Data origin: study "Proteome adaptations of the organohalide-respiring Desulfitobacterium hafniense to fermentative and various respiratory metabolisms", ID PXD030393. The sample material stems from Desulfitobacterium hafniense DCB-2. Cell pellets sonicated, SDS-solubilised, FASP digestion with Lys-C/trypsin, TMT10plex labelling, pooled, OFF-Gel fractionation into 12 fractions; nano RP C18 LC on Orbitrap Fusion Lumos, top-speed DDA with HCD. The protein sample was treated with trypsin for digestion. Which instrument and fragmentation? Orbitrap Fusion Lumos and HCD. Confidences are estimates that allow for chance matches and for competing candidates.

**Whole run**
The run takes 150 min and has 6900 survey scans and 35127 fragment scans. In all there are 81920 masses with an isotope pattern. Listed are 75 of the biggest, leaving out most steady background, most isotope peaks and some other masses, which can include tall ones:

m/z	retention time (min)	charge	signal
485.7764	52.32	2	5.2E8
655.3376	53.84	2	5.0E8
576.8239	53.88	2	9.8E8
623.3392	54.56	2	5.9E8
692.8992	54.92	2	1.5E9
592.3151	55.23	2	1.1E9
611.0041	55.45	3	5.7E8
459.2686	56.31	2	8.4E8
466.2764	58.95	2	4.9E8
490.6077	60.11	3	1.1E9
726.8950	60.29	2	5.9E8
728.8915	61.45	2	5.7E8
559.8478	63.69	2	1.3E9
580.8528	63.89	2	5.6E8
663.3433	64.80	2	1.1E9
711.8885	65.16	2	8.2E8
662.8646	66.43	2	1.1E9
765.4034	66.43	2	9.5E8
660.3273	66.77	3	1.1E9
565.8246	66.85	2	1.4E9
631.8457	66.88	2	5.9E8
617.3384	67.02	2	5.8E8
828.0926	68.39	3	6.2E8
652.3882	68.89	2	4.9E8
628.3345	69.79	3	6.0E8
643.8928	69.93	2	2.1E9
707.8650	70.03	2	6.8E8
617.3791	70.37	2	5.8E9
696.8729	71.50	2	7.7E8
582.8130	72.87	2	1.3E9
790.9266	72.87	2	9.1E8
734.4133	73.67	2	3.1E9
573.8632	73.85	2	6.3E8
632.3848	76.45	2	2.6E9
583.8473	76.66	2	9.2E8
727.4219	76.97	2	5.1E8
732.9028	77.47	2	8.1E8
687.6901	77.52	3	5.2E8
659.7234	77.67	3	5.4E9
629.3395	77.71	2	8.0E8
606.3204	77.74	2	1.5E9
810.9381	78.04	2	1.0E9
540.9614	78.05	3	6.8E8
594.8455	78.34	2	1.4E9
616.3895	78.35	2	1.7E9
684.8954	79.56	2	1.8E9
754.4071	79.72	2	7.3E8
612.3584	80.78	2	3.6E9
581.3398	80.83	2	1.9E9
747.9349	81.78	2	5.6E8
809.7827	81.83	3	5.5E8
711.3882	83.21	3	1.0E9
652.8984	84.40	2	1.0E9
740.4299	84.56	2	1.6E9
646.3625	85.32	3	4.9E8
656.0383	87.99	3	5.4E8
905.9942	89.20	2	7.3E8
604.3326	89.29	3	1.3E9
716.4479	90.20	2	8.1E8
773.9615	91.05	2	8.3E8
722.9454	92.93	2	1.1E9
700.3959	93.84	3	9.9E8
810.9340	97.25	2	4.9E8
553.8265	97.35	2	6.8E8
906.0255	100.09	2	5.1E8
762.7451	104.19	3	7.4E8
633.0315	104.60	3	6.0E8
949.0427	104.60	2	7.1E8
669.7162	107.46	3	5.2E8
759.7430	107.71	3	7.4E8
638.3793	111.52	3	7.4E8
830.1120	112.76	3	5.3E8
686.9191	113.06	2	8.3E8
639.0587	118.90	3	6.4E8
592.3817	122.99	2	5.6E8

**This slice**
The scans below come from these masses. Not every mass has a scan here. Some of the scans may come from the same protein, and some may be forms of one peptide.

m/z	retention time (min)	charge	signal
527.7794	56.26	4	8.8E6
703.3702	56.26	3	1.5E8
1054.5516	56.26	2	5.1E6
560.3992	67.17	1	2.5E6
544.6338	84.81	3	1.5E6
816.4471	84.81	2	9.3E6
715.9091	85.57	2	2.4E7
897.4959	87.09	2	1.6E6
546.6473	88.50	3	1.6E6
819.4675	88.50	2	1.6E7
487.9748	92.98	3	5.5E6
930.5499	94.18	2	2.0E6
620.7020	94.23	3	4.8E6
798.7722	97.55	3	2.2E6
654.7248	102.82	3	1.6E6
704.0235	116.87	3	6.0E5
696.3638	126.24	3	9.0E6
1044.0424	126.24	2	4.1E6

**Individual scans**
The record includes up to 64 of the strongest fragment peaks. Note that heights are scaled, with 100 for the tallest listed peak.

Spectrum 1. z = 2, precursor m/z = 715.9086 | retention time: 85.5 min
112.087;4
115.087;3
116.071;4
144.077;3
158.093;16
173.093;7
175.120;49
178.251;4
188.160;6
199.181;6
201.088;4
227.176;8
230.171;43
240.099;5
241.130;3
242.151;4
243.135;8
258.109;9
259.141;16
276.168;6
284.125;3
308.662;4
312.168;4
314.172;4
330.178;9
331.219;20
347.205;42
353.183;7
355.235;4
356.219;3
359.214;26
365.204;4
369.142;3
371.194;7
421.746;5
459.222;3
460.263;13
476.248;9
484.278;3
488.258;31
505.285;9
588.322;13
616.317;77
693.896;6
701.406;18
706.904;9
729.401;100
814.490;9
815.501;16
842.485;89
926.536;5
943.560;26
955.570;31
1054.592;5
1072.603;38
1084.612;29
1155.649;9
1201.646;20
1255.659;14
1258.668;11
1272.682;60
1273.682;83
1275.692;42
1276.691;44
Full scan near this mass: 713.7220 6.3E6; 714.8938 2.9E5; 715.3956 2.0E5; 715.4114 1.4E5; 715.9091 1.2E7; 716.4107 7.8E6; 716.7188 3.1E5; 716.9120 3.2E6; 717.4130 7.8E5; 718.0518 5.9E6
Ions assigned: 175.120 = y1 +R | 276.168 = y2 +T | 347.205 = y3 +A | 476.248 = y4 +E | 815.501 = y7 +LLL | 943.560 = y8 +Q | 1072.603 = y9 +E | 359.214 = b1 +(+229.16)-E | 488.258 = b2 +E | 616.317 = b3 +Q | 729.401 = b4 +L | 842.485 = b5 +L | 955.570 = b6 +L | 1084.612 = b7 +E | 1155.649 = b8 +A | 158.093 = y1-NH3 | 259.141 = y2-NH3 | 330.178 = y3-NH3 | 459.222 = y4-NH3 | 926.536 = y8-NH3 | 1054.592 = y9-H2O | 331.219 = a1 | 460.263 = a2 | 588.322 = a3 | 701.406 = a4 | 814.490 = a5 | 706.904 = parent-H2O^2 | 173.093 = int. AT | 199.181 = int. LL-CO | 201.088 = int. EA | 227.176 = int. LL | 240.099 = int. EQ-H2O | 242.151 = int. QL | 243.135 = int. LE | 258.109 = int. EQ | 314.172 = int. LEA | 353.183 = int. EQL-H2O | 355.235 = int. QLL | 356.219 = int. LLE | 371.194 = int. EQL | 484.278 = int. EQLL | 112.087 = immonium R-NH3 | 230.171 = intact tag
Call: (+229.16)-EEQLLLEATR
Estimated probability: 0.99
Other possibilities: none
Source protein: FlgN family protein (Dhaf_4196, B8FTW1)

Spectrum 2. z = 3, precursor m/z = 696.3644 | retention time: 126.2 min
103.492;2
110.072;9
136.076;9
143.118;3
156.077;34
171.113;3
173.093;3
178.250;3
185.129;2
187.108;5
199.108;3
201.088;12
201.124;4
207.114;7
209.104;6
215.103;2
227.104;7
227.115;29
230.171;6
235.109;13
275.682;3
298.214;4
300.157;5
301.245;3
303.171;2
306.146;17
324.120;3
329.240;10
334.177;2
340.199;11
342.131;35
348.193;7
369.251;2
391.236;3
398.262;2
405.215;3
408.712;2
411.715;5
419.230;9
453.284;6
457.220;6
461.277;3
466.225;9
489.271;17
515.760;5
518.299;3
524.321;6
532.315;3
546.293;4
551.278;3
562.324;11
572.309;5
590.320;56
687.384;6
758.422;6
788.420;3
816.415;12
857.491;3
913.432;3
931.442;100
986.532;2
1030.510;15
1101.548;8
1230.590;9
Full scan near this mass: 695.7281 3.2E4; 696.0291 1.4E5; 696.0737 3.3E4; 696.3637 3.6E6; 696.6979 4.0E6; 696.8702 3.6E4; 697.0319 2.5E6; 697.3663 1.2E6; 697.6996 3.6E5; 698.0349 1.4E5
Ions assigned: 156.077 = y1 +H | 227.115 = y2 +A | 340.199 = y3 +I | 453.284 = y4 +L | 524.321 = y5 +A | 687.384 = y6 +Y | 758.422 = y7 +A | 857.491 = y8 +V | 986.532 = y9 +E | 329.240 = b1 +(+229.16)-V | 489.271 = b2 +C(+57.02) | 590.320 = b3 +T | 816.415 = b5 +PE | 931.442 = b6 +D | 1030.510 = b7 +V | 1101.548 = b8 +A | 1230.590 = b9 +E | 209.104 = y2-H2O | 572.309 = b3-H2O | 913.432 = b6-H2O | 301.245 = a1 | 461.277 = a2 | 562.324 = a3 | 788.420 = a5 | 143.118 = int. VA-CO | 171.113 = int. VA | 173.093 = int. AE-CO | 185.129 = int. AL | 187.108 = int. DV-CO | 199.108 = int. TP | 201.088 = int. AE | 207.114 = int. AY-CO | 215.103 = int. DV | 227.104 = int. PE | 235.109 = int. AY | 298.214 = int. ALI | 300.157 = int. VAE | 306.146 = int. AYA | 324.120 = int. PED-H2O | 334.177 = int. VAY | 342.131 = int. PED | 348.193 = int. YAL | 369.251 = int. ALIA | 405.215 = int. VAYA | 419.230 = int. AYAL | 110.072 = immonium H | 136.076 = immonium Y | 230.171 = intact tag
Call: (+229.16)-VC(+57.02)TPEDVAEVAYALIAH
Estimated probability: 0.99
Other possibilities: none
Source protein: Short-chain dehydrogenase/reductase SDR (Dhaf_3341, B8G2K9)

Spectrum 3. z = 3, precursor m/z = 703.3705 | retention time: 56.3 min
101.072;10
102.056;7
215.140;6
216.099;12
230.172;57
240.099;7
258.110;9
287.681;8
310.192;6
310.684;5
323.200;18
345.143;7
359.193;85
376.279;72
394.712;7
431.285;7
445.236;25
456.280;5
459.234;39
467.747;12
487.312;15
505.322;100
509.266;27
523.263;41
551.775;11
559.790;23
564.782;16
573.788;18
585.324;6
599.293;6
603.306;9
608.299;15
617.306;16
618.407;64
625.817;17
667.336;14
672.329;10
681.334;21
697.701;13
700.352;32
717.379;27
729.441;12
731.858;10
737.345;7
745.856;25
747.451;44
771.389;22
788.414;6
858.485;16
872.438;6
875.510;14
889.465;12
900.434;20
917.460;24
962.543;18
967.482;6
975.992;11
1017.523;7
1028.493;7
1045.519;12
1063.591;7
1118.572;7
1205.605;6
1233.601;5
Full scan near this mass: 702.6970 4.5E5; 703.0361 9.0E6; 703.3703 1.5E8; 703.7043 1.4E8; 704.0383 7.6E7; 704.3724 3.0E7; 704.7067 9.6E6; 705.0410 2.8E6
Ions assigned: 376.279 = y1 +K(+229.16) | 505.322 = y2 +E | 618.407 = y3 +I | 747.451 = y4 +E | 875.510 = y5 +Q | 962.543 = y6 +S | 1063.591 = y7 +T | 717.379 = b4 | 359.193 = b4^2 | 788.414 = b5 +A | 394.712 = b5^2 | 917.460 = b6 +E | 459.234 = b6^2 | 1045.519 = b7 +Q | 523.263 = b7^2 | 573.788 = b8^2 +T | 1233.601 = b9 +S | 617.306 = b9^2 | 681.334 = b10^2 +Q | 745.856 = b11^2 +E | 487.312 = y2-H2O | 729.441 = y4-H2O | 858.485 = y5-NH3 | 456.280 = b2-NH3 | 585.324 = b3-NH3 | 700.352 = b4-NH3 | 771.389 = b5-NH3 | 900.434 = b6-NH3 | 1028.493 = b7-NH3 | 564.782 = b8-H2O^2 | 608.299 = b9-H2O^2 | 672.329 = b10-H2O^2 | 737.345 = b11-NH3^2 | 889.465 = a6 | 1017.523 = a7 | 1205.605 = a9 | 697.701 = parent-NH3^3 | 216.099 = int. SQ | 240.099 = int. EQ-H2O | 258.110 = int. EQ | 345.143 = int. SQE | 101.072 = immonium Q | 102.056 = immonium E | 230.172 = intact tag
Call: (+229.16)-SREDAEQTSQEIEK(+229.16)
Estimated probability: 0.99
Other possibilities: none
Source protein: Short-chain dehydrogenase/reductase SDR (Dhaf_3341, B8G2K9)

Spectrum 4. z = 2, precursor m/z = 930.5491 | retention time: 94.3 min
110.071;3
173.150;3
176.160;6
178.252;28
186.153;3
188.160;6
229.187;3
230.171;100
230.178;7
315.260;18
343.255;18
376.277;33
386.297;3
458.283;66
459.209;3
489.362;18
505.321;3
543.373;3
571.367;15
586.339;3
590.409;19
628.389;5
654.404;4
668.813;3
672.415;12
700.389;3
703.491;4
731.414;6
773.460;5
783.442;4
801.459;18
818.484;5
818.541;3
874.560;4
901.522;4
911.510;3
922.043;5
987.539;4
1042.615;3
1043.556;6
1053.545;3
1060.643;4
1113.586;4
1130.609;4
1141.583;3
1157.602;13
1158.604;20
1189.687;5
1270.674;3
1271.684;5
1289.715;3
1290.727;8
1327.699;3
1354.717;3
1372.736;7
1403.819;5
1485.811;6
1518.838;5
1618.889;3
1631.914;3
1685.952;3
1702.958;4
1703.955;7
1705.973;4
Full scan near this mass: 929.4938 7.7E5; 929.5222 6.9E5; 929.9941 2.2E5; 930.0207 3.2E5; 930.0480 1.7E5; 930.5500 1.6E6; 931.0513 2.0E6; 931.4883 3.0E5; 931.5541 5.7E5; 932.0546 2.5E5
Ions assigned: 376.277 = y1 +K(+229.16) | 489.362 = y2 +L | 590.409 = y3 +T | 703.491 = y4 +I | 874.560 = y6 +GN | 343.255 = b1 +(+229.16)-I | 458.283 = b2 +D | 571.367 = b3 +L | 672.415 = b4 +T | 801.459 = b5 +E | 1043.556 = b8 +QGG | 1157.602 = b9 +N | 1042.615 = y8-NH3 | 654.404 = b4-H2O | 783.442 = b5-H2O | 911.510 = b6-H2O | 1354.717 = b11-NH3 | 315.260 = a1 | 543.373 = a3 | 773.460 = a5 | 922.043 = parent-NH3^2 | 459.209 = int. DLTE | 230.171 = intact tag
Call: (+229.16)-IDLTEQGGNITLK(+229.16)
Estimated probability: 0.99
Other possibilities: none
Source protein: DUF1934 domain-containing protein (Dhaf_4847, B8G0A6)

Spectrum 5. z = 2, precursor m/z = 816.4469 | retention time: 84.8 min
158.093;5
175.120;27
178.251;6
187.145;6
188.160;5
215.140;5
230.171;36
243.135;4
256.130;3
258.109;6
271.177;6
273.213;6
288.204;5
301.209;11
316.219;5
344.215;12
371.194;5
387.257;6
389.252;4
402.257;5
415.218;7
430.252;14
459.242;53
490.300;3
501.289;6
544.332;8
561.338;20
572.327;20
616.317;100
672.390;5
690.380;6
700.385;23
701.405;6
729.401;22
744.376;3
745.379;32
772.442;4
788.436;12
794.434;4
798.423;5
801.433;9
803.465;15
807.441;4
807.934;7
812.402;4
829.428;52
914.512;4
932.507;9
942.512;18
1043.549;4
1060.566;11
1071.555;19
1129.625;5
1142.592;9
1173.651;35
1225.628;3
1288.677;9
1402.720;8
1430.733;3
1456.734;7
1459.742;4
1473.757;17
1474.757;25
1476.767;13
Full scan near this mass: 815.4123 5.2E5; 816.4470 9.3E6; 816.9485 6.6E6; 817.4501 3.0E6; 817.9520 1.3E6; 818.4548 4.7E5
Ions assigned: 175.120 = y1 +R | 288.204 = y2 +I | 389.252 = y3 +T | 490.300 = y4 +T | 561.338 = y5 +A | 690.380 = y6 +E | 803.465 = y7 +I | 932.507 = y8 +E | 1060.566 = y9 +Q | 1173.651 = y10 +L | 1288.677 = y11 +D | 344.215 = b1 +(+229.16)-N | 459.242 = b2 +D | 572.327 = b3 +L | 700.385 = b4 +Q | 829.428 = b5 +E | 942.512 = b6 +I | 1071.555 = b7 +E | 1142.592 = b8 +A | 158.093 = y1-NH3 | 271.177 = y2-NH3 | 1043.549 = y9-NH3 | 812.402 = b5-NH3 | 1225.628 = b9-H2O | 316.219 = a1 | 544.332 = a3 | 672.390 = a4 | 801.433 = a5 | 914.512 = a6 | 807.441 = parent-H2O^2 | 807.934 = parent-NH3^2 | 187.145 = int. TI-CO | 215.140 = int. TI | 243.135 = int. EI | 258.109 = int. QE | 371.194 = int. LQE | 415.218 = int. IEAT | 230.171 = intact tag
Call: (+229.16)-NDLQEIEATTIR
Estimated probability: 0.99
Other possibilities: none
Source protein: FlgN family protein (Dhaf_4196, B8FTW1)

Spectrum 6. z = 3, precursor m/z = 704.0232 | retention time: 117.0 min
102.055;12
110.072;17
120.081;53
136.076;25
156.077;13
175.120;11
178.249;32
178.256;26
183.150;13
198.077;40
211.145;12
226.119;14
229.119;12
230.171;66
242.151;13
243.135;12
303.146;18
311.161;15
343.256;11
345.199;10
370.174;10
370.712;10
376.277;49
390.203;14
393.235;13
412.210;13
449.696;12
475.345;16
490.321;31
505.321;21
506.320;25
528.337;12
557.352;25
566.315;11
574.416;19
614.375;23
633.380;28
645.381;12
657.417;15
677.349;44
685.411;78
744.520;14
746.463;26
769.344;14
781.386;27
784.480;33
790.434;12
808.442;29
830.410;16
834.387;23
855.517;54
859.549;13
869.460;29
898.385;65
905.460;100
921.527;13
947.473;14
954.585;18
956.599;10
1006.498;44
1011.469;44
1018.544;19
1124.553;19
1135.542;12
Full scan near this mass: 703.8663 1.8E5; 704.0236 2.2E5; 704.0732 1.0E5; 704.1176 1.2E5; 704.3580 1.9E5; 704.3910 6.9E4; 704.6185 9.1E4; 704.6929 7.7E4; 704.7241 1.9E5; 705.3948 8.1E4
Ions assigned: 303.146 = y2 +HF | 781.386 = y14^2 | 345.199 = b1 +(+229.16)-D | 677.349 = b4 +FGQ | 790.434 = b5 +L | 905.460 = b6 +D | 1018.544 = b7 +I | 110.072 = immonium H | 120.081 = immonium F | 230.171 = intact tag
Call: (+229.16)-DFGQLDILVNSAGM(+15.99)THF
Estimated probability: 0.65
Other possibilities: none
Source protein: Short-chain dehydrogenase/reductase SDR (Dhaf_3341, B8G2K9), if the peptide is right

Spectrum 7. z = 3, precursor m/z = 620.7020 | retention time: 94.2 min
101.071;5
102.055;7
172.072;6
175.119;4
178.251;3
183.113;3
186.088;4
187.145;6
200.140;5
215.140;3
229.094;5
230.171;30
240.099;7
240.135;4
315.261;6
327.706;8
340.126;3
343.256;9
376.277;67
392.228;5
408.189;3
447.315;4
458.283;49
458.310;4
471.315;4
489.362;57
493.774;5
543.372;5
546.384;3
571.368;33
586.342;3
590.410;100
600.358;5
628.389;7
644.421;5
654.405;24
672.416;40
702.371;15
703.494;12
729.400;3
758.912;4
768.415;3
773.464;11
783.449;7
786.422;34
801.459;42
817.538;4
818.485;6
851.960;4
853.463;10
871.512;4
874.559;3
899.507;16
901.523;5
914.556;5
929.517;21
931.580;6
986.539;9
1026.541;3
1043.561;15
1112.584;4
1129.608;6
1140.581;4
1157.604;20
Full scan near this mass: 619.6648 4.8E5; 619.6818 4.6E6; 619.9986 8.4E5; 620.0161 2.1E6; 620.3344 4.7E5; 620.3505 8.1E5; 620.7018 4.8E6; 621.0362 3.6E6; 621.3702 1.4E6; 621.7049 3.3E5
Same neutral mass as scan 4, in a different charge state and at about the same time. The peaks in common include scan 4's b5, b8, b9, y1, y2, y3, y4 and y6.
Ions assigned: 376.277 = y1 +K(+229.16) | 489.362 = y2 +L | 590.410 = y3 +T | 703.494 = y4 +I | 817.538 = y5 +N | 874.559 = y6 +G | 931.580 = y7 +G | 343.256 = b1 +(+229.16)-I | 458.283 = b2 +D | 571.368 = b3 +L | 672.416 = b4 +T | 801.459 = b5 +E | 929.517 = b6 +Q | 986.539 = b7 +G | 1043.561 = b8 +G | 1157.604 = b9 +N | 914.556 = y7-NH3 | 654.405 = b4-H2O | 783.449 = b5-H2O | 1026.541 = b8-NH3 | 1140.581 = b9-NH3 | 315.261 = a1 | 543.372 = a3 | 644.421 = a4 | 773.464 = a5 | 901.523 = a6 | 1129.608 = a9 | 172.072 = int. GN | 186.088 = int. QG | 187.145 = int. LT-CO | 215.140 = int. LT | 229.094 = int. GGN | 101.071 = immonium Q | 102.055 = immonium E | 230.171 = intact tag
Call: (+229.16)-IDLTEQGGNITLK(+229.16)
Estimated probability: 0.99
Other possibilities: none
Source protein: DUF1934 domain-containing protein (Dhaf_4847, B8G0A6)

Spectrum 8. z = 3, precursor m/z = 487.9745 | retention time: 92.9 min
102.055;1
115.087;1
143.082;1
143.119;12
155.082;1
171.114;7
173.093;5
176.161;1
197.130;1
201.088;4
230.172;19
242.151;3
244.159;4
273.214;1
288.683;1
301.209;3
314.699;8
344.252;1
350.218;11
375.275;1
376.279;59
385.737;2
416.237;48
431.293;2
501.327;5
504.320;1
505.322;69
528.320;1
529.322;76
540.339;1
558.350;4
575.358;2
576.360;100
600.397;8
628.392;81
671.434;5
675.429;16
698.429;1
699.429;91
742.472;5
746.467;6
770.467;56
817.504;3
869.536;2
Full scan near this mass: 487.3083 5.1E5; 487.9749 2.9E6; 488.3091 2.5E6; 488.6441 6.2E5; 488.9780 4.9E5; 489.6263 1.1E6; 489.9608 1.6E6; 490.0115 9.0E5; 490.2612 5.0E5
Ions assigned: no ion series assigned
Call: unassigned

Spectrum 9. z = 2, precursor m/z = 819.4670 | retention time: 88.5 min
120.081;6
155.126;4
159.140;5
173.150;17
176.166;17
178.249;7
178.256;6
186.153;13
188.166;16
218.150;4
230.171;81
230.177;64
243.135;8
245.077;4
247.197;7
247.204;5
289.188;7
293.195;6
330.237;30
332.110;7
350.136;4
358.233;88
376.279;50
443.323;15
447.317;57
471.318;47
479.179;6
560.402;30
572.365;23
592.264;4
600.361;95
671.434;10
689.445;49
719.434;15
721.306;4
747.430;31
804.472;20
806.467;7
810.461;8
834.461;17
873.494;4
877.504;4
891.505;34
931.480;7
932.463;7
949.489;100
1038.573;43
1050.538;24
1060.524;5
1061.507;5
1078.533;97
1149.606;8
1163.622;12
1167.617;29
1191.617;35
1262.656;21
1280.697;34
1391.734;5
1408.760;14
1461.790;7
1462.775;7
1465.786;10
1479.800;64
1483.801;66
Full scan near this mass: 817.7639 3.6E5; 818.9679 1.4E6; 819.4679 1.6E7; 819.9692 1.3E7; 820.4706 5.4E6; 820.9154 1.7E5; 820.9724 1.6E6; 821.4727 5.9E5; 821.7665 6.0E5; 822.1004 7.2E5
Ions assigned: 376.279 = y1 +K(+229.16) | 447.317 = y2 +A | 560.402 = y3 +I | 689.445 = y4 +E | 804.472 = y5 +D | 891.505 = y6 +S | 1038.573 = y7 +F | 1167.617 = y8 +E | 1280.697 = y9 +L | 358.233 = b1 +(+229.16)-Q | 471.318 = b2 +L | 600.361 = b3 +E | 747.430 = b4 +F | 834.461 = b5 +S | 949.489 = b6 +D | 1078.533 = b7 +E | 1191.617 = b8 +I | 1262.656 = b9 +A | 671.434 = y4-H2O | 873.494 = y6-H2O | 1149.606 = y8-H2O | 931.480 = b6-H2O | 932.463 = b6-NH3 | 1060.524 = b7-H2O | 1061.507 = b7-NH3 | 330.237 = a1 | 443.323 = a2 | 572.365 = a3 | 719.434 = a4 | 806.467 = a5 | 1050.538 = a7 | 1163.622 = a8 | 810.461 = parent-H2O^2 | 243.135 = int. LE | 245.077 = int. DE | 332.110 = int. SDE | 350.136 = int. FSD | 479.179 = int. EFSD | 120.081 = immonium F | 230.171 = intact tag
Call: (+229.16)-QLEFSDEIAK(+229.16)
Estimated probability: 0.99
Other possibilities: none
Source protein: Trigger factor domain protein (Dhaf_0732, B8FW10)

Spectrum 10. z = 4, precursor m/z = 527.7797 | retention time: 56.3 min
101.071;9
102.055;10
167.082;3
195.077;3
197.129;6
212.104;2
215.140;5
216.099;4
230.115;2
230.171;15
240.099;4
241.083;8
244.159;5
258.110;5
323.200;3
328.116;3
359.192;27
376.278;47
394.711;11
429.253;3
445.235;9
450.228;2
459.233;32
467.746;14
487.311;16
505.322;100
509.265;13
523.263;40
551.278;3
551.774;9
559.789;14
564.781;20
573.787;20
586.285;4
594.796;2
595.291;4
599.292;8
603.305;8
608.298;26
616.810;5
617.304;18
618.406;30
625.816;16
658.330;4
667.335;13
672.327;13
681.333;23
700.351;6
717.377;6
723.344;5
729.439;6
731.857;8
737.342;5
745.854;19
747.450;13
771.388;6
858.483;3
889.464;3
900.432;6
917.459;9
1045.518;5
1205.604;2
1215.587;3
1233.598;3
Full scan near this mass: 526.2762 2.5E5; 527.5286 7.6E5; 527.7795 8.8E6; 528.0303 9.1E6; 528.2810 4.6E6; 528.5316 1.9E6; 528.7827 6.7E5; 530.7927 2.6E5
Same neutral mass as scan 3, at another charge and at about the same time. The peaks in common include scan 3's b9, b9^2, b10^2, b11^2, y1, y2, y3 and y4.
Ions assigned: 376.278 = y1 +K(+229.16) | 505.322 = y2 +E | 618.406 = y3 +I | 747.450 = y4 +E | 717.377 = b4 | 359.192 = b4^2 | 394.711 = b5^2 +A | 917.459 = b6 +E | 459.233 = b6^2 | 1045.518 = b7 +Q | 523.263 = b7^2 | 573.787 = b8^2 +T | 1233.598 = b9 +S | 617.304 = b9^2 | 681.333 = b10^2 +Q | 745.854 = b11^2 +E | 487.311 = y2-H2O | 244.159 = y2-H2O^2 | 729.439 = y4-H2O | 858.483 = y5-NH3 | 429.253 = y5-H2O^2 | 700.351 = b4-NH3 | 771.388 = b5-NH3 | 900.432 = b6-NH3 | 450.228 = b6-H2O^2 | 564.781 = b8-H2O^2 | 1215.587 = b9-H2O | 608.298 = b9-H2O^2 | 672.327 = b10-H2O^2 | 737.342 = b11-NH3^2 | 889.464 = a6 | 1205.604 = a9 | 212.104 = int. QT-H2O | 216.099 = int. SQ | 230.115 = int. QT | 240.099 = int. EQ-H2O | 258.110 = int. EQ | 101.071 = immonium Q | 102.055 = immonium E | 230.171 = intact tag
Call: (+229.16)-SREDAEQTSQEIEK(+229.16)
Estimated probability: 0.99
Other possibilities: none
Source protein: Short-chain dehydrogenase/reductase SDR (Dhaf_3341, B8G2K9)

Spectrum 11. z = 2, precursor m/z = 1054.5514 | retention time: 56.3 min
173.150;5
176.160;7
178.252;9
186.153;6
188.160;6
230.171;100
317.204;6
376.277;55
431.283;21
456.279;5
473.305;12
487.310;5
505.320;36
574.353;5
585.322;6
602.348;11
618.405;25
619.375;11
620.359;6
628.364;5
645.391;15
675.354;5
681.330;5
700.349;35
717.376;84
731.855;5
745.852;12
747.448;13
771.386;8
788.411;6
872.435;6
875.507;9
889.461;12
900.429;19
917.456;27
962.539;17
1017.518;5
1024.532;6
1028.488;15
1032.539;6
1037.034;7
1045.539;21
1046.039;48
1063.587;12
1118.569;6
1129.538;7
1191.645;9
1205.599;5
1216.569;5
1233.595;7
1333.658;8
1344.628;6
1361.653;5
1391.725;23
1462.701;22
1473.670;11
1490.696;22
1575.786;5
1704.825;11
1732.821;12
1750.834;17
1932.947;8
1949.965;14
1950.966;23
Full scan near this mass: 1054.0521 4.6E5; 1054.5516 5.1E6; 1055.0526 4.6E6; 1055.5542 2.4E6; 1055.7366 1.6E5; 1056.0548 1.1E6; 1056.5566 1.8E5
Same neutral mass as scan 3, in a different charge state and at about the same time. Shared peaks include that scan's b11^2, y1, y2, y3, y4, y5, y6 and y7.
Ions assigned: 376.277 = y1 +K(+229.16) | 505.320 = y2 +E | 618.405 = y3 +I | 747.448 = y4 +E | 875.507 = y5 +Q | 962.539 = y6 +S | 1063.587 = y7 +T | 1191.645 = y8 +Q | 1391.725 = y10 +AE | 317.204 = b1 +(+229.16)-S | 473.305 = b2 +R | 602.348 = b3 +E | 717.376 = b4 +D | 788.411 = b5 +A | 917.456 = b6 +E | 1233.595 = b9 +QTS | 1361.653 = b10 +Q | 681.330 = b10^2 | 1490.696 = b11 +E | 745.852 = b11^2 | 1732.821 = b13 +IE | 487.310 = y2-H2O | 456.279 = b2-NH3 | 585.322 = b3-NH3 | 700.349 = b4-NH3 | 771.386 = b5-NH3 | 900.429 = b6-NH3 | 1028.488 = b7-NH3 | 1129.538 = b8-NH3 | 1216.569 = b9-NH3 | 1344.628 = b10-NH3 | 1473.670 = b11-NH3 | 574.353 = a3 | 889.461 = a6 | 1205.599 = a9 | 1333.658 = a10 | 1462.701 = a11 | 1704.825 = a13 | 1045.539 = parent-H2O^2 | 1046.039 = parent-NH3^2 | 230.171 = intact tag
Call: (+229.16)-SREDAEQTSQEIEK(+229.16)
Estimated probability: 0.99
Other possibilities: none
Source protein: Short-chain dehydrogenase/reductase SDR (Dhaf_3341, B8G2K9)

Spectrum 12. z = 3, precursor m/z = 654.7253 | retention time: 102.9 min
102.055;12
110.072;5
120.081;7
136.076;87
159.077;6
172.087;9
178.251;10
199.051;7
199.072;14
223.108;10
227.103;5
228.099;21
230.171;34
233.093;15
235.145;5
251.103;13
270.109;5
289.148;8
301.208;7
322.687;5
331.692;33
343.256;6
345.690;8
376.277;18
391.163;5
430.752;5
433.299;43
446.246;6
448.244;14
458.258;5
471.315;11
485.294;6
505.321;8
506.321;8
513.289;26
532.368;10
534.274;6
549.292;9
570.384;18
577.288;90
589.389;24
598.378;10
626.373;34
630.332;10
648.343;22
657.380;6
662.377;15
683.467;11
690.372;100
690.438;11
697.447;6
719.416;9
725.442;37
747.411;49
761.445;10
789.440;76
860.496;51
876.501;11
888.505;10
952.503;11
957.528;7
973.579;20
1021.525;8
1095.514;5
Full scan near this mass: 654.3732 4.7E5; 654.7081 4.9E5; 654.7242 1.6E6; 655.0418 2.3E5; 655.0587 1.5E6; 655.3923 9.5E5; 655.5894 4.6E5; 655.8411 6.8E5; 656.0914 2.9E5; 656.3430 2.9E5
Ions assigned: 376.277 = y1 +K(+229.16) | 433.299 = y2 +G | 532.368 = y3 +V | 589.389 = y4 +G | 690.438 = y5 +T | 876.501 = y7 +GE | 446.246 = b2 +(+229.16)-TD | 648.343 = b4 +TT | 747.411 = b5 +V | 860.496 = b6 +L | 973.579 = b7 +L | 630.332 = b4-H2O | 719.416 = a5 | 102.055 = immonium E | 230.171 = intact tag
Call: (+229.16)-TDTTVLLLGETGVGK(+229.16)
Estimated probability: 0.99
Other possibilities: none
Source protein: HTH-type transcriptional regulatory protein TyrR (Dhaf_0365, B8G1Q9)

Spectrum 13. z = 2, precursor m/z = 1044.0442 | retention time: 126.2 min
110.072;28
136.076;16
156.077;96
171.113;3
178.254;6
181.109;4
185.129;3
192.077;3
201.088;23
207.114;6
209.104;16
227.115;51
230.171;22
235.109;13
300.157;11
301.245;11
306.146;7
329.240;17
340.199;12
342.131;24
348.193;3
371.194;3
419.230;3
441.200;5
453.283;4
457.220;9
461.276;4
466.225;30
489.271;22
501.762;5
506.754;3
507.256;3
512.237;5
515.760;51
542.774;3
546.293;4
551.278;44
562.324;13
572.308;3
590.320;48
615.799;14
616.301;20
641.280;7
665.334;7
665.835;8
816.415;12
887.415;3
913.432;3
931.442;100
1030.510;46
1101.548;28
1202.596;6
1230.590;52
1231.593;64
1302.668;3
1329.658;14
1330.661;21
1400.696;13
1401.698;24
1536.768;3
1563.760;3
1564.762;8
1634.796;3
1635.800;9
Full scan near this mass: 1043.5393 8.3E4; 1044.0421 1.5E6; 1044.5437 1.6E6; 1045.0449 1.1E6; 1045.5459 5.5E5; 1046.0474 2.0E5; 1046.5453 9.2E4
The same neutral mass as scan 2, at another charge and at about the same time. Recurring here: scan 2's b6, b7, b8, b9, y1, y2, y3 and y4.
Ions assigned: 156.077 = y1 +H | 227.115 = y2 +A | 340.199 = y3 +I | 453.283 = y4 +L | 329.240 = b1 +(+229.16)-V | 489.271 = b2 +C(+57.02) | 590.320 = b3 +T | 816.415 = b5 +PE | 931.442 = b6 +D | 1030.510 = b7 +V | 1101.548 = b8 +A | 1230.590 = b9 +E | 1329.658 = b10 +V | 1400.696 = b11 +A | 1563.760 = b12 +Y | 1634.796 = b13 +A | 209.104 = y2-H2O | 572.308 = b3-H2O | 913.432 = b6-H2O | 301.245 = a1 | 461.276 = a2 | 562.324 = a3 | 1202.596 = a9 | 171.113 = int. VA | 185.129 = int. AL | 201.088 = int. AE | 207.114 = int. AY-CO | 235.109 = int. AY | 300.157 = int. VAE | 306.146 = int. AYA | 342.131 = int. PED | 348.193 = int. YAL | 371.194 = int. AEVA | 419.230 = int. AYAL | 441.200 = int. PEDV | 512.237 = int. PEDVA | 641.280 = int. PEDVAE | 110.072 = immonium H | 136.076 = immonium Y | 230.171 = intact tag | 1231.593 = b9 13C | 1330.661 = b10 13C
Call: (+229.16)-VC(+57.02)TPEDVAEVAYALIAH
Estimated probability: 0.99
Other possibilities: none
Source protein: Short-chain dehydrogenase/reductase SDR (Dhaf_3341, B8G2K9)

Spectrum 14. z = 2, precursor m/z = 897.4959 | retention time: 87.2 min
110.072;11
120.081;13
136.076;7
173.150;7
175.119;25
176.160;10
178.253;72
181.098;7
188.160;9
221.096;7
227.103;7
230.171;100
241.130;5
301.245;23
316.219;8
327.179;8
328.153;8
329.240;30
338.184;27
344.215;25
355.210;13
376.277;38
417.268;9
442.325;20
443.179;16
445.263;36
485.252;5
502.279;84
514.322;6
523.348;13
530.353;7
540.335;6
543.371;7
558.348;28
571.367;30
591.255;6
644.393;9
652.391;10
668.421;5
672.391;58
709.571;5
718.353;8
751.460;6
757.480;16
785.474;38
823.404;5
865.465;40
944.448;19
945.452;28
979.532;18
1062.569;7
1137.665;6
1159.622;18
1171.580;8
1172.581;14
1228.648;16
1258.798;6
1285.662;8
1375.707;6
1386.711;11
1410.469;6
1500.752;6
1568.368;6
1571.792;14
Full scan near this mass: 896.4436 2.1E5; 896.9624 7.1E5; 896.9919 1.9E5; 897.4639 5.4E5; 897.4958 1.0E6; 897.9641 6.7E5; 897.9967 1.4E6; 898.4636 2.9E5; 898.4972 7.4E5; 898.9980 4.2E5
Ions assigned: 376.277 = y1 +K(+229.16) | 523.348 = y2 +F | 652.391 = y3 +E | 979.532 = y6 +PTE | 329.240 = b1 +(+229.16)-V | 442.325 = b2 +L | 571.367 = b3 +E | 668.421 = b4 +P | 1062.569 = y7-CH4SO | 1159.622 = y8-CH4SO | 751.460 = b5-CH4SO | 301.245 = a1 | 543.371 = a3 | 328.153 = int. PTE | 120.081 = immonium F | 230.171 = intact tag
Call: (+229.16)-VLEPM(+15.99)PTEEFK(+229.16)
Estimated probability: 0.99
Other possibilities: none
Source protein: Methyltransferase type 11 (Dhaf_2166, B8FSI9)

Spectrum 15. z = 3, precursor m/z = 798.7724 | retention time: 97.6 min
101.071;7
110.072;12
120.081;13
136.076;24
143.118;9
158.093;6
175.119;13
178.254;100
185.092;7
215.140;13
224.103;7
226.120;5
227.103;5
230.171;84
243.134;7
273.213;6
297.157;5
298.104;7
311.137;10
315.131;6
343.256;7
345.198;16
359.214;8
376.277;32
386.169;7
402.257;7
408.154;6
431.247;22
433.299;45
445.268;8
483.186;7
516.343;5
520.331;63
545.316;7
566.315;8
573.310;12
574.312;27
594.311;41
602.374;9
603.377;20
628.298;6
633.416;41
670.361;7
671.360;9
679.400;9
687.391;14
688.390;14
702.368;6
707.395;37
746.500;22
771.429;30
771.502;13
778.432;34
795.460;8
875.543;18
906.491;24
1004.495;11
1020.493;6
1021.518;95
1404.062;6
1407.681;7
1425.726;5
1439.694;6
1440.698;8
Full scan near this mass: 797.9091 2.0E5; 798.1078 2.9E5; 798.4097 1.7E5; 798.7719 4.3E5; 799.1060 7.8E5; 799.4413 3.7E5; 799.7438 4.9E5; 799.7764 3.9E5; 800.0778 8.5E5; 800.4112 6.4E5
Ions assigned: 376.277 = y1 +K(+229.16) | 433.299 = y2 +G | 520.331 = y3 +S | 633.416 = y4 +L | 746.500 = y5 +I | 875.543 = y6 +E | 431.247 = b2 +(+229.16)-NS | 594.311 = b3 +Y | 707.395 = b4 +L | 778.432 = b5 +A | 906.491 = b6 +Q | 1021.518 = b7 +D | 1004.495 = b7-NH3 | 566.315 = a3 | 679.400 = a4 | 185.092 = int. PS | 215.140 = int. IE-CO | 243.134 = int. IE | 315.131 = int. AQD | 386.169 = int. PSGSG | 101.071 = immonium Q | 136.076 = immonium Y | 230.171 = intact tag
Call: (+229.16)-NSYLAQDPSGSGIEILSGK(+229.16)
Estimated probability: 0.99
Other possibilities: none
Source protein: DNA polymerase III subunit delta (Dhaf_4316, B8FUQ1)

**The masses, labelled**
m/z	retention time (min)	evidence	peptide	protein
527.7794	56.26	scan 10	(+229.16)-SREDAEQTSQEIEK(+229.16)	Short-chain dehydrogenase/reductase SDR (B8G2K9)
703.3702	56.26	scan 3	(+229.16)-SREDAEQTSQEIEK(+229.16)	Short-chain dehydrogenase/reductase SDR (B8G2K9)
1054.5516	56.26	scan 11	(+229.16)-SREDAEQTSQEIEK(+229.16)	Short-chain dehydrogenase/reductase SDR (B8G2K9)
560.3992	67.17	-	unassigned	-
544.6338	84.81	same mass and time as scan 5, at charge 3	(+229.16)-NDLQEIEATTIR	FlgN family protein (B8FTW1)
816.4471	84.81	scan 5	(+229.16)-NDLQEIEATTIR	FlgN family protein (B8FTW1)
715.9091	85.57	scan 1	(+229.16)-EEQLLLEATR	FlgN family protein (B8FTW1)
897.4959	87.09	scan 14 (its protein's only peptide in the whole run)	(+229.16)-VLEPM(+15.99)PTEEFK(+229.16)	Methyltransferase type 11 (B8FSI9) (rests on one peptide)
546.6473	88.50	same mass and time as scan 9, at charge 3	(+229.16)-QLEFSDEIAK(+229.16)	Trigger factor domain protein (B8FW10)
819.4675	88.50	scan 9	(+229.16)-QLEFSDEIAK(+229.16)	Trigger factor domain protein (B8FW10)
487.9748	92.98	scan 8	unassigned	-
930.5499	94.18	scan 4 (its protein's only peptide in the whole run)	(+229.16)-IDLTEQGGNITLK(+229.16)	DUF1934 domain-containing protein (B8G0A6) (rests on one peptide)
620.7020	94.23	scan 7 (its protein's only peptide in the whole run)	(+229.16)-IDLTEQGGNITLK(+229.16)	DUF1934 domain-containing protein (B8G0A6) (rests on one peptide)
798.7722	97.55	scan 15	(+229.16)-NSYLAQDPSGSGIEILSGK(+229.16)	DNA polymerase III subunit delta (B8FUQ1)
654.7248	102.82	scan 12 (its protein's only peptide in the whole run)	(+229.16)-TDTTVLLLGETGVGK(+229.16)	HTH-type transcriptional regulatory protein TyrR (B8G1Q9) (rests on one peptide)
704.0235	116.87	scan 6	(+229.16)-DFGQLDILVNSAGM(+15.99)THF (uncertain)	Short-chain dehydrogenase/reductase SDR (B8G2K9), if the peptide is right
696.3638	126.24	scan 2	(+229.16)-VC(+57.02)TPEDVAEVAYALIAH	Short-chain dehydrogenase/reductase SDR (B8G2K9)
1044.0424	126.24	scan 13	(+229.16)-VC(+57.02)TPEDVAEVAYALIAH	Short-chain dehydrogenase/reductase SDR (B8G2K9)

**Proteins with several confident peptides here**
- Scans 1 and 5: 2 peptides of FlgN family protein (Dhaf_4196, B8FTW1). These scans cover residues 35-56 of its 159 residues.
- Scans 2, 3, 10, 11 and 13: 2 peptides of Short-chain dehydrogenase/reductase SDR (Dhaf_3341, B8G2K9). These scans cover residues 38-51 and 212-228 of its 245 residues. Scan 6 may belong here too.